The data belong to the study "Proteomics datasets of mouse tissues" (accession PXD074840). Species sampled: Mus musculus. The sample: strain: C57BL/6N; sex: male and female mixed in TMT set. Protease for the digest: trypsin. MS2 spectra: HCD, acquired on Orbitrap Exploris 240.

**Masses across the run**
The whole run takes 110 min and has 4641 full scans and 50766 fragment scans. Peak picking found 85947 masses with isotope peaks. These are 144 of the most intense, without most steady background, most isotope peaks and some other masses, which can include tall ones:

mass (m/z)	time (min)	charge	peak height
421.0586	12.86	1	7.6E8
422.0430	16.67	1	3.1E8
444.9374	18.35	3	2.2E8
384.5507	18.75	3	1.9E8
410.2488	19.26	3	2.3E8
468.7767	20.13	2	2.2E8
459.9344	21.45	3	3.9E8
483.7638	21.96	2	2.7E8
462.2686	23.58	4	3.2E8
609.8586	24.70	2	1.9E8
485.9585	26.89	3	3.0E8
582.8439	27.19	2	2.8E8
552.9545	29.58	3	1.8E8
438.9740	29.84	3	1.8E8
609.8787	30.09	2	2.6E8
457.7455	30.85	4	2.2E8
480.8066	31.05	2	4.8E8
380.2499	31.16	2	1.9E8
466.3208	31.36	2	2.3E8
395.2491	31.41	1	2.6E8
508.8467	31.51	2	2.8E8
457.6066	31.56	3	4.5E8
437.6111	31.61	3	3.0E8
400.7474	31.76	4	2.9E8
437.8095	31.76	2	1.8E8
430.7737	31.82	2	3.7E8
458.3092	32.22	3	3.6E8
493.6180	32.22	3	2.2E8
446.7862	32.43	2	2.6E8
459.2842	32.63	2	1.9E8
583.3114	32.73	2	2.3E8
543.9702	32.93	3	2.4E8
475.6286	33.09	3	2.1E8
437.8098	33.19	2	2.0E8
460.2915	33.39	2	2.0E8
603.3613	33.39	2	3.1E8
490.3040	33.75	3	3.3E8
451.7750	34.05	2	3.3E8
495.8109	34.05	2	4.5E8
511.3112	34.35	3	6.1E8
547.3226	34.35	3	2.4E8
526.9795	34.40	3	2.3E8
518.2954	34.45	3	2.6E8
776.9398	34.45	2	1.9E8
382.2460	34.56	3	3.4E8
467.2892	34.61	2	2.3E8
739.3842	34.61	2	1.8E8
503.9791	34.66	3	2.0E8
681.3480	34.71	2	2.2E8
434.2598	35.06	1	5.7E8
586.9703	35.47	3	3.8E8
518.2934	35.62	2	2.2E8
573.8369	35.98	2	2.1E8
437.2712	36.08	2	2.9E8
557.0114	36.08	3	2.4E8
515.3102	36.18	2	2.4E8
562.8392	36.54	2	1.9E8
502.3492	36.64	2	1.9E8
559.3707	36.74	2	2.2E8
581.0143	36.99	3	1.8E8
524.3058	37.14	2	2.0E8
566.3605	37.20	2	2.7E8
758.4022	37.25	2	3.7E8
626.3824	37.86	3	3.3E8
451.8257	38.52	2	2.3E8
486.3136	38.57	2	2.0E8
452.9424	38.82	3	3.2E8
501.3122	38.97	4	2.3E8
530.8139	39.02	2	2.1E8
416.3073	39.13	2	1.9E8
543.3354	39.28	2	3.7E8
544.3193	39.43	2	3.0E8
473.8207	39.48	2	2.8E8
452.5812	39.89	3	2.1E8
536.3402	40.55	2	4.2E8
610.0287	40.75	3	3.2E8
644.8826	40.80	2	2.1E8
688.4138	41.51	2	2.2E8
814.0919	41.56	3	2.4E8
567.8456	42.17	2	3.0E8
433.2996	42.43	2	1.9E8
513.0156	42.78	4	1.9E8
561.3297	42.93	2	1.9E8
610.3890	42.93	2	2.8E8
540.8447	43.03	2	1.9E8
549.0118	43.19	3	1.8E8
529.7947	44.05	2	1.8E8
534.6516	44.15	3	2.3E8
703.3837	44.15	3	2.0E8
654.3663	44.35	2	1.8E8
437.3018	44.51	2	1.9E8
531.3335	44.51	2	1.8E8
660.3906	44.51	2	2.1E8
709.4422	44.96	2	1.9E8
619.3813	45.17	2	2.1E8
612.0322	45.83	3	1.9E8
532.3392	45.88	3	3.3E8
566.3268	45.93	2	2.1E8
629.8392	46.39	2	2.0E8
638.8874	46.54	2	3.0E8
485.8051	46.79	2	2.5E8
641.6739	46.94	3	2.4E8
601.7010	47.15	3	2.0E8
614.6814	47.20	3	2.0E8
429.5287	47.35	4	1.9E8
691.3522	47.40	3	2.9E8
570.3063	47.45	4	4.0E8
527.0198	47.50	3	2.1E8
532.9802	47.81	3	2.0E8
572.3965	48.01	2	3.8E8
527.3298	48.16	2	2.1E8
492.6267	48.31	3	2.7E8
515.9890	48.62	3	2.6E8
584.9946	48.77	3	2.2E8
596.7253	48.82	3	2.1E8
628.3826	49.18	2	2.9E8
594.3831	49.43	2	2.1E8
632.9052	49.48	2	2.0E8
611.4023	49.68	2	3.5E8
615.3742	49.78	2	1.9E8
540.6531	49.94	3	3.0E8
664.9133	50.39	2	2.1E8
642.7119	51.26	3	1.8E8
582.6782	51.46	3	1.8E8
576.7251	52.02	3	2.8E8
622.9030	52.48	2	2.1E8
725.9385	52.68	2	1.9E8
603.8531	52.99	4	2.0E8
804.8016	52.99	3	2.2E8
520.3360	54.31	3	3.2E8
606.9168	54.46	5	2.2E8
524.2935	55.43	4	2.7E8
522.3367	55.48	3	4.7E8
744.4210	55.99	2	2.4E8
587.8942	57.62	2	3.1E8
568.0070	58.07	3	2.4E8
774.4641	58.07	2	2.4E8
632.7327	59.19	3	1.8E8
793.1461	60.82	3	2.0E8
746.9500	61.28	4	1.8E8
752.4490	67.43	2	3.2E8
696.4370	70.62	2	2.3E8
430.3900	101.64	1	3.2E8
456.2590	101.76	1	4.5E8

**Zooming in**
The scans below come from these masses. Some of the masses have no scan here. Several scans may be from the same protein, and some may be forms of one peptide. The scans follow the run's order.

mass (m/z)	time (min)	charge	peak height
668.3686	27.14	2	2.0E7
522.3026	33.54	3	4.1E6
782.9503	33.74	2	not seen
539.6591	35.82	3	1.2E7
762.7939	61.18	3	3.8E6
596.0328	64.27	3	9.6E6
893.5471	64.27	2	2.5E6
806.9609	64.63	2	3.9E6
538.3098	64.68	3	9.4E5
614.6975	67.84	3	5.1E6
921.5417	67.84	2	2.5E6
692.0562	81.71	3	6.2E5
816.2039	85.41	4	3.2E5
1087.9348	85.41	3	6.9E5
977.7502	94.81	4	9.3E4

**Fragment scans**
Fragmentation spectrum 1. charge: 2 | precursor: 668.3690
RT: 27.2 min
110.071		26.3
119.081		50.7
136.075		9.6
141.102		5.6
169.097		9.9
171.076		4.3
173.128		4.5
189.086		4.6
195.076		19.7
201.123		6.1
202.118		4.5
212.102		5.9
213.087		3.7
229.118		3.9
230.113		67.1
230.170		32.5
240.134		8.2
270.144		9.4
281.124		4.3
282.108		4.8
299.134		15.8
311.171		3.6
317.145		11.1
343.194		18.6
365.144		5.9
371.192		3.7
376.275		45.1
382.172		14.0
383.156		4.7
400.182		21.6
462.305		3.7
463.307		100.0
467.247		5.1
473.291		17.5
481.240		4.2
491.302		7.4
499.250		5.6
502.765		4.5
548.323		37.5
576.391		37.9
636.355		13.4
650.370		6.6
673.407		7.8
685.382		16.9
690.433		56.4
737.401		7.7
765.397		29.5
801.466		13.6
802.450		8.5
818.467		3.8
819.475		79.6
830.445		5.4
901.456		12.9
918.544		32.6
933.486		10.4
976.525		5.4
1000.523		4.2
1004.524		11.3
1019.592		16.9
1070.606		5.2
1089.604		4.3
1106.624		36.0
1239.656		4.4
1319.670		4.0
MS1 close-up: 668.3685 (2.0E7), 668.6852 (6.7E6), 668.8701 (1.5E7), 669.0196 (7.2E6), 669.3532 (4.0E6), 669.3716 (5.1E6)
Interpretation: TQSTVENLSK[TMT6plex]
Posterior probability: 0.99
Competing matches: none found
Peak identities: 171.08 -> internal-ST-H2O; 173.13 -> internal-TV-CO; 189.09 -> internal-ST; 201.12 -> internal-TV; 202.12 -> a2; 212.10 -> b2-H2O; 213.09 -> b2-NH3; 229.12 -> internal-VE; 230.11 -> b2; 230.17 -> tag ion; 299.13 -> b3-H2O; 317.15 -> b3; 376.28 -> y1; 400.18 -> b4-H2O; 463.31 -> y2; 499.25 -> b5-H2O; 576.39 -> y3; 673.41 -> y4-NH3; 690.43 -> y4; 801.47 -> y5-H2O; 802.45 -> y5-NH3; 819.48 -> y5; 918.54 -> y6; 1019.59 -> y7; 1089.60 -> y8-NH3; 1106.62 -> y8

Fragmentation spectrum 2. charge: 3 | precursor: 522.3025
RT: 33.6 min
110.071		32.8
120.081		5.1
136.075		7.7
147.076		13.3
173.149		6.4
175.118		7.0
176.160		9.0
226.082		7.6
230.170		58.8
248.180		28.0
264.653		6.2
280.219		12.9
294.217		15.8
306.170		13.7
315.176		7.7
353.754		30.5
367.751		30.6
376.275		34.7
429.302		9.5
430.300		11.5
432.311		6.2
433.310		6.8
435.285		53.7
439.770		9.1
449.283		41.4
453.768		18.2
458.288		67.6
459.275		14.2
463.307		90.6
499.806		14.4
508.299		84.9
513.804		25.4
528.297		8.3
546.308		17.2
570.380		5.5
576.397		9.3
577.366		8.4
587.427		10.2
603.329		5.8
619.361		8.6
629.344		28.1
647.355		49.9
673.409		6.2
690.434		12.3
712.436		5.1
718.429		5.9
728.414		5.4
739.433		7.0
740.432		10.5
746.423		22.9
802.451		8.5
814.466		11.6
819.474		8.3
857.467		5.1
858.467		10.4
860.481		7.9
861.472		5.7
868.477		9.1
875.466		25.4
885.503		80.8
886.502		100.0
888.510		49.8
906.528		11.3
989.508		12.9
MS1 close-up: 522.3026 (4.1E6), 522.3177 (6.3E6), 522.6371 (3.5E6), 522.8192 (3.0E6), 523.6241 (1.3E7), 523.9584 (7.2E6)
Relative to scan 1, this peptide measures about 229.16 Da heavier. Shared peaks include that scan's y1, y2, y4 and y5. Shifted by that mass: that scan's b2 to 459.28, b3 to 546.31.
Interpretation: [TMT6plex]-TQSTVENLSK[TMT6plex]
Posterior probability: 0.99
Competing matches: none found
Peak identities: 230.17 -> tag ion; 376.28 -> y1; 459.28 -> b2; 463.31 -> y2; 528.30 -> b3-H2O; 546.31 -> b3; 619.36 -> a4; 629.34 -> b4-H2O; 647.36 -> b4; 673.41 -> y4-NH3; 690.43 -> y4; 718.43 -> a5; 728.41 -> b5-H2O; 746.42 -> b5; 802.45 -> y5-NH3; 819.47 -> y5; 875.47 -> b6; 989.51 -> b7

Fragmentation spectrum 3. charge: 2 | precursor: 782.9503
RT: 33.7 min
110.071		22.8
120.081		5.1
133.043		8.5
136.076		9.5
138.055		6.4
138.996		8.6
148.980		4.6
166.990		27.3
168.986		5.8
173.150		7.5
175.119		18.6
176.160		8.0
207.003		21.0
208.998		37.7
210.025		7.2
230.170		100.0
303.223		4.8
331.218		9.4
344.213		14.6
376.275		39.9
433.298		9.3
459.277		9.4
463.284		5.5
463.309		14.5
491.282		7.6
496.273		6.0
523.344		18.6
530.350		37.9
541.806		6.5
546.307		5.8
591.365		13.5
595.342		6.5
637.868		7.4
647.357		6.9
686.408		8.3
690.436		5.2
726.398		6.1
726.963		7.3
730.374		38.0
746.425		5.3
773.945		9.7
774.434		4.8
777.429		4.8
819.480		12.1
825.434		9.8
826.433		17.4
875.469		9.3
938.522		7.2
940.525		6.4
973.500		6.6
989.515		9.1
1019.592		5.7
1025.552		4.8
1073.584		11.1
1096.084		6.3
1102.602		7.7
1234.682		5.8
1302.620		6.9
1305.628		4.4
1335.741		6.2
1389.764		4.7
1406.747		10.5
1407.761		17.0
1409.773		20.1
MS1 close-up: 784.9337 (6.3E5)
The same neutral mass as scan 2, in a different charge state and at about the same time. Recurring here: scan 2's b4, b5, b6, b7, y1, y2, y4 and y5.
Interpretation: [TMT6plex]-TQSTVENLSK[TMT6plex]
Posterior probability: 0.99
Competing matches: none found
Peak identities: 230.17 -> tag ion; 303.22 -> a1; 331.22 -> b1; 376.28 -> y1; 459.28 -> b2; 463.31 -> y2; 546.31 -> b3; 647.36 -> b4; 690.44 -> y4; 746.43 -> b5; 773.95 -> p-H2O++; 774.43 -> p-NH3++; 819.48 -> y5; 875.47 -> b6; 989.52 -> b7; 1019.59 -> y7; 1102.60 -> b8; 1234.68 -> y9

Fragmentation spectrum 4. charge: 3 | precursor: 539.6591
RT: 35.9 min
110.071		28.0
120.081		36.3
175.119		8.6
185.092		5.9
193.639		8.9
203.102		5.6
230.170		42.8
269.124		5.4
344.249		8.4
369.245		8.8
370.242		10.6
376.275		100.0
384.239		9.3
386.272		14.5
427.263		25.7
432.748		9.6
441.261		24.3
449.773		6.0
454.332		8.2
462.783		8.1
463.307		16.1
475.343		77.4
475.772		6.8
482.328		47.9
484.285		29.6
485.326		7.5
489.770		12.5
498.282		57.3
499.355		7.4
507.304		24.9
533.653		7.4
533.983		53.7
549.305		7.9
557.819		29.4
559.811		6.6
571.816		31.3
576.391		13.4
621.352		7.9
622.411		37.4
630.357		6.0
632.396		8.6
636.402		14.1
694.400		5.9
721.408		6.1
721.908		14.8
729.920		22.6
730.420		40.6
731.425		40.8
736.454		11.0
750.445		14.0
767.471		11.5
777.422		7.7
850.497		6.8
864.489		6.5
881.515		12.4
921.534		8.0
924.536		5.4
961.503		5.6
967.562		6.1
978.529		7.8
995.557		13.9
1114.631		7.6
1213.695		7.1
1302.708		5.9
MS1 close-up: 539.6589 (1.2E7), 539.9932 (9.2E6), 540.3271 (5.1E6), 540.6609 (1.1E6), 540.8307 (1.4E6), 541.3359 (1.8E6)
Interpretation: [TMT6plex]-RIPGNNNFVK[TMT6plex]
Posterior probability: 0.99
Competing matches: none found
Peak identities: 120.08 -> immonium F; 193.64 -> b1++; 230.17 -> tag ion; 269.12 -> internal-PGN; 376.28 -> y1; 384.24 -> b5++; 386.27 -> b1; 432.75 -> b6-NH3++; 441.26 -> b6++; 475.34 -> y2; 482.33 -> b2-NH3; 489.77 -> b7-NH3++; 498.28 -> b7++; 499.36 -> b2; 533.65 -> p-H2O+++; 533.98 -> p-NH3+++; 559.81 -> y8++; 571.82 -> b8++; 621.35 -> b9++; 622.41 -> y3; 636.40 -> b4-NH3; 736.45 -> y4; 750.45 -> b5-NH3; 767.47 -> b5; 850.50 -> y5; 864.49 -> b6-NH3; 881.52 -> b6; 967.56 -> a7; 978.53 -> b7-NH3; 995.56 -> b7

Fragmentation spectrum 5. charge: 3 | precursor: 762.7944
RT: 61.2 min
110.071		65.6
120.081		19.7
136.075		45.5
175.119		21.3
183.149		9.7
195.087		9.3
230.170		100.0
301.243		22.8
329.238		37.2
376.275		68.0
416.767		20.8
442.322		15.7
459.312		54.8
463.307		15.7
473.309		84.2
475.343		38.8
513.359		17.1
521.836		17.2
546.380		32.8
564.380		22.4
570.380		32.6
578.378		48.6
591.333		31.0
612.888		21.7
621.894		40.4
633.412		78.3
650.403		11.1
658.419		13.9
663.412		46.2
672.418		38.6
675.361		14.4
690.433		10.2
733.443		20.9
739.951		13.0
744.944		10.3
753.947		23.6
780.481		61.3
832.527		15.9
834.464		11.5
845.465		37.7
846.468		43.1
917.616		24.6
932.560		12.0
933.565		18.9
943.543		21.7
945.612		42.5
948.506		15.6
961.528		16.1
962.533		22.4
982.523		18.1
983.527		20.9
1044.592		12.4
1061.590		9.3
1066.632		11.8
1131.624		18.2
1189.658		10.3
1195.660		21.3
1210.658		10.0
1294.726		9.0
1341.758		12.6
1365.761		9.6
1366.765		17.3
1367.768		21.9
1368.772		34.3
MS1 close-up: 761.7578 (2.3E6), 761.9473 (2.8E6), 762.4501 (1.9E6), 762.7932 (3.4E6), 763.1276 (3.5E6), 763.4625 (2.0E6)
Interpretation: [TMT6plex]-SK[TMT6plex]TGLPLSTYFSAVK[TMT6plex]
Posterior probability: 0.99
Competing matches: none found
Peak identities: 120.08 -> immonium F; 136.08 -> immonium Y; 230.17 -> tag ion; 376.28 -> y1; 416.77 -> b4++; 459.31 -> internal-K[TMT6plex]T; 473.31 -> b5++; 475.34 -> y2; 521.84 -> b6++; 546.38 -> y3; 578.38 -> b7++; 612.89 -> b8-H2O++; 621.89 -> b8++; 633.41 -> y4; 663.41 -> b9-H2O++; 672.42 -> b9++; 744.94 -> b10-H2O++; 753.95 -> b10++; 780.48 -> y5; 832.53 -> b4; 917.62 -> a5; 943.54 -> y6; 945.61 -> b5; 1044.59 -> y7; 1131.62 -> y8; 1341.76 -> y10

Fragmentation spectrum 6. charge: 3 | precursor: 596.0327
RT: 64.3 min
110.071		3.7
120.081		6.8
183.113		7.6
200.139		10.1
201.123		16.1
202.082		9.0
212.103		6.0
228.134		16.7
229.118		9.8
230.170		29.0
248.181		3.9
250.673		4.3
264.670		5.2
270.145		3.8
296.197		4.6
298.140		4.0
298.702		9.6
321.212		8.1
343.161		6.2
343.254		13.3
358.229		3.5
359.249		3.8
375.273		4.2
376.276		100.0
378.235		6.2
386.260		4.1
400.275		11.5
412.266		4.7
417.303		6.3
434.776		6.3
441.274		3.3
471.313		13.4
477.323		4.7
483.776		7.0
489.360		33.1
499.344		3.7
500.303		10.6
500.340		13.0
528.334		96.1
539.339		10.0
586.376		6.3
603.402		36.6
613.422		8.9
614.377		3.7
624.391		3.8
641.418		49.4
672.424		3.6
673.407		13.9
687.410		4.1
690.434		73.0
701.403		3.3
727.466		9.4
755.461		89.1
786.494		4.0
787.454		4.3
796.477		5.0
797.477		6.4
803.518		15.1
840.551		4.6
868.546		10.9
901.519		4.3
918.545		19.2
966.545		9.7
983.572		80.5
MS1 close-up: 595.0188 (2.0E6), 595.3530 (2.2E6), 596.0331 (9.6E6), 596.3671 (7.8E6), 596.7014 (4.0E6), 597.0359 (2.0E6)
Interpretation: [TMT6plex]-LGQLNIDISNIK[TMT6plex]
Posterior probability: 0.99
Competing matches: none found
Peak identities: 183.11 -> internal-IS-H2O; 200.14 -> internal-LN-CO; 201.12 -> internal-IS; 202.08 -> internal-SN; 228.13 -> internal-LN; 229.12 -> internal-ID; 230.17 -> tag ion; 343.16 -> internal-NID; 343.25 -> b1; 359.25 -> y1-NH3; 376.28 -> y1; 400.28 -> b2; 489.36 -> y2; 500.34 -> a3; 528.33 -> b3; 586.38 -> y3-NH3; 603.40 -> y3; 613.42 -> a4; 624.39 -> b4-NH3; 641.42 -> b4; 672.42 -> y4-H2O; 673.41 -> y4-NH3; 690.43 -> y4; 727.47 -> a5; 755.46 -> b5; 786.49 -> y5-NH3; 803.52 -> y5; 840.55 -> a6; 868.55 -> b6; 901.52 -> y6-NH3; 918.55 -> y6; 966.55 -> b7-NH3; 983.57 -> b7

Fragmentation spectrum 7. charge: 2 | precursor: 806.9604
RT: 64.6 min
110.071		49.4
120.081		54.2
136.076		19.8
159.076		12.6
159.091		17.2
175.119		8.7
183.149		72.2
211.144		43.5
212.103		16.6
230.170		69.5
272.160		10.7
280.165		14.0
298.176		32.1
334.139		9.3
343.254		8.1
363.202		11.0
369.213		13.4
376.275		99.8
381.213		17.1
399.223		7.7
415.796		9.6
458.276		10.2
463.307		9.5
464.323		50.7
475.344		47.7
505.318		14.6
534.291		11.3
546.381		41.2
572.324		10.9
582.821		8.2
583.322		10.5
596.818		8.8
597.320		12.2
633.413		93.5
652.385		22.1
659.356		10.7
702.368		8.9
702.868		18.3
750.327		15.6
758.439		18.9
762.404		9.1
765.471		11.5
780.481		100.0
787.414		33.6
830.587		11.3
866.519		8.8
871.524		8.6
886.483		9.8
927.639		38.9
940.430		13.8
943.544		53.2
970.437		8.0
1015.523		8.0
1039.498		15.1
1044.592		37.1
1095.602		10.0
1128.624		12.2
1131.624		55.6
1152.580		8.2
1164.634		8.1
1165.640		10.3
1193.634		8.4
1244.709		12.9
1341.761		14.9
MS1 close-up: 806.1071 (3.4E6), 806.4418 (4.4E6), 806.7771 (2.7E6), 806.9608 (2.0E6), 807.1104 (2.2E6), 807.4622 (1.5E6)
Against scan 5, the neutral mass is about 673.46 Da lighter. Recurring here: that scan's y2, y3, y4, y5, y6, y7, y8 and y10. Moved by the same mass: scan 5's b4 to 159.08 (b2 here), b5 to 272.16 (b3 here).
Interpretation: TGLPLSTYFSAVK[TMT6plex]
Posterior probability: 0.85
Competing matches: TGLPISTYFSAVK[TMT6plex] - 0.15
I/L variants: identical fragment masses.
Peak identities for the leading candidate: 120.08 -> immonium F; 136.08 -> immonium Y; 159.08 -> b2; 183.15 -> internal-LP-CO; 211.14 -> internal-LP; 230.17 -> tag ion; 272.16 -> b3; 280.17 -> internal-PLS-H2O; 298.18 -> internal-PLS; 369.21 -> b4; 376.28 -> y1; 399.22 -> internal-PLST; 475.34 -> y2; 546.38 -> y3; 633.41 -> y4; 780.48 -> y5; 943.54 -> y6; 1044.59 -> y7; 1131.62 -> y8; 1244.71 -> y9; 1341.76 -> y10

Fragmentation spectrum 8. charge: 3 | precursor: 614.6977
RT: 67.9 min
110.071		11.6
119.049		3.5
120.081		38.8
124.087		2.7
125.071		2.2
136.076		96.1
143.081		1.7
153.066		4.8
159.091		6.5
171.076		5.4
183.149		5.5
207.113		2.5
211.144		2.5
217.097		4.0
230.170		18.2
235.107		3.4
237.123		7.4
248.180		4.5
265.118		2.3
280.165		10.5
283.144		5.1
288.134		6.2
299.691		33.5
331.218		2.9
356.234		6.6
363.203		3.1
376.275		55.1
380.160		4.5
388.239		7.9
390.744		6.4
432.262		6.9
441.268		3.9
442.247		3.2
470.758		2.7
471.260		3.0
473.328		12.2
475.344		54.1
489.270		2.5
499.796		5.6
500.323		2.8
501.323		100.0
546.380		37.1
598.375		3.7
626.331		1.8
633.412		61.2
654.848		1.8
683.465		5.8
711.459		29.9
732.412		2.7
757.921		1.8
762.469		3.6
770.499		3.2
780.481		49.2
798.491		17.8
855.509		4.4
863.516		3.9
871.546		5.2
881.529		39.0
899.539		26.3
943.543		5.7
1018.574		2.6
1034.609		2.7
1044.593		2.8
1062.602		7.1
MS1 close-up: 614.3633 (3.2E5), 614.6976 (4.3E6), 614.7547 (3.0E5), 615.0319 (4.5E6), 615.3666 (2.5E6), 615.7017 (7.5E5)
Compared with scan 7, the neutral mass is about 229.17 Da heavier. The peaks in common include that scan's y1, y2, y3, y4, y5, y6 and y7. Shifted by that mass: that scan's b2 to 388.24, b3 to 501.32, b4 to 598.38.
Interpretation: [TMT6plex]-TGLPLSTYFSAVK[TMT6plex]
Posterior probability: 0.90
Competing matches: [TMT6plex]-TGLPISTYFSAVK[TMT6plex] - 0.10
I/L variants: identical fragment masses.
Peak identities for the leading candidate: 120.08 -> immonium F; 136.08 -> immonium Y; 183.15 -> internal-LP-CO; 207.11 -> internal-FS-CO; 211.14 -> internal-LP; 217.10 -> internal-FS-H2O; 230.17 -> tag ion; 235.11 -> internal-FS; 237.12 -> internal-TY-CO; 265.12 -> internal-TY; 331.22 -> b1; 376.28 -> y1; 388.24 -> b2; 390.74 -> y5++; 473.33 -> a3; 475.34 -> y2; 501.32 -> b3; 546.38 -> y3; 598.38 -> b4; 633.41 -> y4; 683.47 -> a5; 711.46 -> b5; 762.47 -> y5-H2O; 770.50 -> a6; 780.48 -> y5; 798.49 -> b6; 871.55 -> a7; 881.53 -> b7-H2O; 899.54 -> b7; 943.54 -> y6; 1034.61 -> a8; 1044.59 -> y7; 1062.60 -> b8

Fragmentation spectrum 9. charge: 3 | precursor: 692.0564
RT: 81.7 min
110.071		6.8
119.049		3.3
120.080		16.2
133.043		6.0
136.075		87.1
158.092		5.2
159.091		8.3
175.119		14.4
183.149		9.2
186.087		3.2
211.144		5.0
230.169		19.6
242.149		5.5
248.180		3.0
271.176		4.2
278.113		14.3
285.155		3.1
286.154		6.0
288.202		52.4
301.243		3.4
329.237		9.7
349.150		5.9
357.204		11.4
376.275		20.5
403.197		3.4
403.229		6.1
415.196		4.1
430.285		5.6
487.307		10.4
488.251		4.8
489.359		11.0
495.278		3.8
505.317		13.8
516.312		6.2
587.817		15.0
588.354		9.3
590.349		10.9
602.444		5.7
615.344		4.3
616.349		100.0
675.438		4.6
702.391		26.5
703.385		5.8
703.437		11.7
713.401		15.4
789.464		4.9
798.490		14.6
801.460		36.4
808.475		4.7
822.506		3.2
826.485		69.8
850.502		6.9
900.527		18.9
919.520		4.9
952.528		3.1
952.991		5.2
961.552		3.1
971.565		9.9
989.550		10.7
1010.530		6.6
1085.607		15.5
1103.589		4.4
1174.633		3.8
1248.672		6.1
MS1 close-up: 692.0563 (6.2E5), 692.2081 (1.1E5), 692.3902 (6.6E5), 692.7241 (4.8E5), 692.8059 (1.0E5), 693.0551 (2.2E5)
Interpretation: [TMT6plex]-VTGEPLYNAVVWLDLR
Posterior probability: 0.99
Competing matches: none found
Peak identities: 136.08 -> immonium Y; 158.09 -> y1-NH3; 159.09 -> immonium W; 175.12 -> y1; 183.15 -> internal-PL-CO; 186.09 -> internal-NA; 211.14 -> internal-PL; 230.17 -> tag ion; 271.18 -> y2-NH3; 278.11 -> internal-YN; 285.16 -> internal-NAV; 286.15 -> internal-VW; 288.20 -> y2; 301.24 -> a1; 329.24 -> b1; 349.15 -> internal-YNA; 403.23 -> y3; 415.20 -> internal-WLD; 430.29 -> b2; 487.31 -> b3; 488.25 -> internal-PLYN; 516.31 -> y4; 588.35 -> a4; 616.35 -> b4; 702.39 -> y5; 713.40 -> b5; 798.49 -> a6; 801.46 -> y6; 808.48 -> b6-H2O; 826.49 -> b6; 900.53 -> y7; 961.55 -> a7; 971.57 -> y8; 989.55 -> b7; 1085.61 -> y9; 1103.59 -> b8; 1174.63 -> b9; 1248.67 -> y10

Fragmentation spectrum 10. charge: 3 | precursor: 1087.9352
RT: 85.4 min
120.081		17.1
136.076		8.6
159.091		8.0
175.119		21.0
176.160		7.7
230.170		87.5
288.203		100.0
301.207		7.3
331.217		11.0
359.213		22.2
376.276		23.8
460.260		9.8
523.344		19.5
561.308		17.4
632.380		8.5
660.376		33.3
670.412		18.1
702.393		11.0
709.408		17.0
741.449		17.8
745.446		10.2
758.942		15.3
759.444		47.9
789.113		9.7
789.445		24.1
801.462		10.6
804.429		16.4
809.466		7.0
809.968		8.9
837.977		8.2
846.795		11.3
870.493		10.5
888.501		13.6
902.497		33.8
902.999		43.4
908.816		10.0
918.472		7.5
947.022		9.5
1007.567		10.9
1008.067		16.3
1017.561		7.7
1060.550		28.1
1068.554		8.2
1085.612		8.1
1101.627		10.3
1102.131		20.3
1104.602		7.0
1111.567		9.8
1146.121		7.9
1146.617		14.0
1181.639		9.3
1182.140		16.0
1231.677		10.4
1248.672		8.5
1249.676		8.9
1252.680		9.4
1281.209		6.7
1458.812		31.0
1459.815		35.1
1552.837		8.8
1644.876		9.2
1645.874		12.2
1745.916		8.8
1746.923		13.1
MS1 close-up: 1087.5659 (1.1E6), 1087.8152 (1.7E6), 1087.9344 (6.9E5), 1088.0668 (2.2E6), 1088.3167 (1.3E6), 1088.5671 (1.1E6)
Compared with scan 9, the neutral mass is about 1187.64 Da heavier. Shared peaks include that scan's y1, y2, y5, y6, y9 and y10.
Interpretation: [TMT6plex]-ETTVVWDK[TMT6plex]VTGEPLYNAVVWLDLR
Posterior probability: 0.99
Competing matches: none found
Peak identities: 136.08 -> immonium Y; 159.09 -> immonium W; 175.12 -> y1; 230.17 -> tag ion; 288.20 -> y2; 331.22 -> a1; 359.21 -> b1; 460.26 -> b2; 561.31 -> b3; 632.38 -> a4; 660.38 -> b4; 702.39 -> y5; 709.41 -> b8++; 758.94 -> b9++; 759.44 -> b5; 801.46 -> y6; 809.47 -> b10++; 809.97 -> b10++ isotope; 837.98 -> b11++; 902.50 -> b12++; 903.00 -> b12++ isotope; 1007.57 -> b14++; 1008.07 -> b14++ isotope; 1060.55 -> b7; 1085.61 -> y9; 1101.63 -> y17++; 1102.13 -> y17++ isotope; 1146.12 -> b16++; 1146.62 -> b16++ isotope; 1181.64 -> b17++; 1182.14 -> b17++ isotope; 1248.67 -> y10; 1249.68 -> y10 isotope; 1458.81 -> y12; 1459.82 -> y12 isotope; 1644.88 -> y14; 1645.87 -> y14 isotope; 1745.92 -> y15; 1746.92 -> y15 isotope
Probable co-eluting peptide: [TMT6plex]-ASSTLDNLFK[TMT6plex]ELDK[TMT6plex]NGDGEVSYEEFEAFFK[TMT6plex], 4+, precursor 1087.32. Ions: 376.28 -> y1; 523.34 -> y2; 670.41 -> y3; 741.45 -> y4; 804.43 -> b6; 870.49 -> y5; 918.47 -> b7; 1017.56 -> y6

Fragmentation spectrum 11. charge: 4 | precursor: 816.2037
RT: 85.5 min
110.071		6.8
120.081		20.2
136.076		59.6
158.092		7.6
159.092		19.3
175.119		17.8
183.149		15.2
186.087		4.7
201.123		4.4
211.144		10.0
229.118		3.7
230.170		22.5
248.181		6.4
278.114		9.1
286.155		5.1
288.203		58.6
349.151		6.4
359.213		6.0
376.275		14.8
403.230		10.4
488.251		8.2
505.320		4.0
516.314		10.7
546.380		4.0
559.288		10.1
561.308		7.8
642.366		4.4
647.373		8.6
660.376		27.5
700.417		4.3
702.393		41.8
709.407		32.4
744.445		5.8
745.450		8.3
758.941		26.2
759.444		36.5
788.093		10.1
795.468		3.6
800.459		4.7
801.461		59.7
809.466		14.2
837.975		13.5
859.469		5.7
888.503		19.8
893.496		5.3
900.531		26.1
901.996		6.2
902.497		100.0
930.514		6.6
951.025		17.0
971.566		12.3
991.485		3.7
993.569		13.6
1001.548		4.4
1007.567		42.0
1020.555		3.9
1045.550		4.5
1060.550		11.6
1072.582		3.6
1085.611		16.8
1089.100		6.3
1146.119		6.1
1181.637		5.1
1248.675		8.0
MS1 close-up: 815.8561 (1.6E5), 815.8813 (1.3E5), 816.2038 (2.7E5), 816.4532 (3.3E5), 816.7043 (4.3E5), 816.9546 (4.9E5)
The same neutral mass as scan 10, in a different charge state and at about the same time. Recurring here: scan 10's b16++, b17++, y1, y2, y5, y6, y9 and y10.
Interpretation: [TMT6plex]-ETTVVWDK[TMT6plex]VTGEPLYNAVVWLDLR
Posterior probability: 0.99
Competing matches: none found
Peak identities: 136.08 -> immonium Y; 158.09 -> y1-NH3; 159.09 -> immonium W; 175.12 -> y1; 183.15 -> internal-PL-CO; 186.09 -> internal-NA; 201.12 -> internal-TV; 211.14 -> internal-PL; 229.12 -> internal-LD; 230.17 -> tag ion; 278.11 -> internal-YN; 286.16 -> internal-VW; 288.20 -> y2; 349.15 -> internal-YNA; 359.21 -> b1; 403.23 -> y3; 488.25 -> internal-PLYN; 516.31 -> y4; 559.29 -> internal-PLYNA; 561.31 -> b3; 642.37 -> b4-H2O; 660.38 -> b4; 702.39 -> y5; 709.41 -> b8++; 758.94 -> b9++; 759.44 -> b5; 800.46 -> b10-H2O++; 801.46 -> y6; 809.47 -> b10++; 837.98 -> b11++; 893.50 -> b12-H2O++; 900.53 -> y7; 902.50 -> b12++; 951.03 -> b13++; 971.57 -> y8; 1007.57 -> b14++; 1060.55 -> b7; 1085.61 -> y9; 1089.10 -> b15++; 1146.12 -> b16++; 1181.64 -> b17++; 1248.68 -> y10

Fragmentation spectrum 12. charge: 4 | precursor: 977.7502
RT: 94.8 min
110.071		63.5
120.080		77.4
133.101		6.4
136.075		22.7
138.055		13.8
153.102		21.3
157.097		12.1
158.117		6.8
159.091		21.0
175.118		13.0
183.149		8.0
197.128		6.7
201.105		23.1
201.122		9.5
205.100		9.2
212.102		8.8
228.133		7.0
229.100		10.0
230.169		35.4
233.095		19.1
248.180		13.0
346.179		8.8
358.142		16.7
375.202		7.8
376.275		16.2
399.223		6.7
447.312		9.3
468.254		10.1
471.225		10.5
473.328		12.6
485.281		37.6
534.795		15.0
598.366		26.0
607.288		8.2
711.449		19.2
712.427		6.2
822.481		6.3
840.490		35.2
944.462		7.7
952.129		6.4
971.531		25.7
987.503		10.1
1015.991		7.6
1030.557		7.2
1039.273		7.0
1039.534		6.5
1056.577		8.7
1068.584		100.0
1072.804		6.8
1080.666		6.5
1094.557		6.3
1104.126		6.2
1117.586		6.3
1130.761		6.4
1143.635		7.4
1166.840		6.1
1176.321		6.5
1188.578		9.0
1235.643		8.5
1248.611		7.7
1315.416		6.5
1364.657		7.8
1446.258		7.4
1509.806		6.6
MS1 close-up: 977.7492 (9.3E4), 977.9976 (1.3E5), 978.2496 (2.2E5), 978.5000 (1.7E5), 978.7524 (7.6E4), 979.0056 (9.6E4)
Interpretation: TMLFNIHSLEWDK[TMT6plex]ELC[Carbamidomethyl]EFFGIPMEILPNVR
Posterior probability: 0.90
Competing matches: none found
Peak identities: 110.07 -> immonium H; 120.08 -> immonium F; 159.09 -> immonium W; 175.12 -> y1; 201.11 -> internal-PM-CO; 201.12 -> internal-SL; 205.10 -> a2; 212.10 -> internal-PN; 228.13 -> internal-NI; 229.10 -> internal-PM; 230.17 -> tag ion; 233.10 -> b2; 346.18 -> b3; 358.14 -> internal-PME; 375.20 -> internal-LFN; 468.25 -> y4-NH3; 471.23 -> internal-IPME; 485.28 -> y4; 534.80 -> y9++; 598.37 -> y5; 607.29 -> b5; 711.45 -> y6; 822.48 -> y7-H2O; 840.49 -> y7; 944.46 -> b8; 971.53 -> y8; 987.50 -> b14++; 1039.53 -> b9-H2O; 1068.58 -> y9; 1188.58 -> b17++

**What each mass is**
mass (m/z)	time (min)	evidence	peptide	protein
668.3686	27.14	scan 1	TQSTVENLSK[TMT6plex]	Gk
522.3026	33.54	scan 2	[TMT6plex]-TQSTVENLSK[TMT6plex]	Gk
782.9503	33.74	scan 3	[TMT6plex]-TQSTVENLSK[TMT6plex]	Gk
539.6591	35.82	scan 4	[TMT6plex]-RIPGNNNFVK[TMT6plex]	Gk
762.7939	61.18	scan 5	[TMT6plex]-SK[TMT6plex]TGLPLSTYFSAVK[TMT6plex]	Gk (or a close relative)
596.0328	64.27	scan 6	[TMT6plex]-LGQLNIDISNIK[TMT6plex]	Gk
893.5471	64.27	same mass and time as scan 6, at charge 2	[TMT6plex]-LGQLNIDISNIK[TMT6plex]	Gk
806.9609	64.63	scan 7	TGLPLSTYFSAVK[TMT6plex]	Gk (or a close relative)
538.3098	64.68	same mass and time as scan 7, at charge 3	TGLPLSTYFSAVK[TMT6plex]	Gk (or a close relative)
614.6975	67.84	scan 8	[TMT6plex]-TGLPLSTYFSAVK[TMT6plex]	Gk (or a close relative)
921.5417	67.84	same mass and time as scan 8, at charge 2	[TMT6plex]-TGLPLSTYFSAVK[TMT6plex]	Gk (or a close relative)
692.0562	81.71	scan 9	[TMT6plex]-VTGEPLYNAVVWLDLR	Gk
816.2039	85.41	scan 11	[TMT6plex]-ETTVVWDK[TMT6plex]VTGEPLYNAVVWLDLR	Gk
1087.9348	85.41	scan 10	[TMT6plex]-ETTVVWDK[TMT6plex]VTGEPLYNAVVWLDLR	Gk
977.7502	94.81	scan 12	TMLFNIHSLEWDK[TMT6plex]ELC[Carbamidomethyl]EFFGIPMEILPNVR	Gk

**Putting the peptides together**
- Scans 1, 2, 3, 4, 5, 6, 7, 8, 9, 10, 11 and 12: 8 peptides of Glycerol kinase (Gk, Q64516). These scans cover residues 75-86, 95-153 and 205-234 of its 559 residues. 2 of the peptides could also come from a close relative.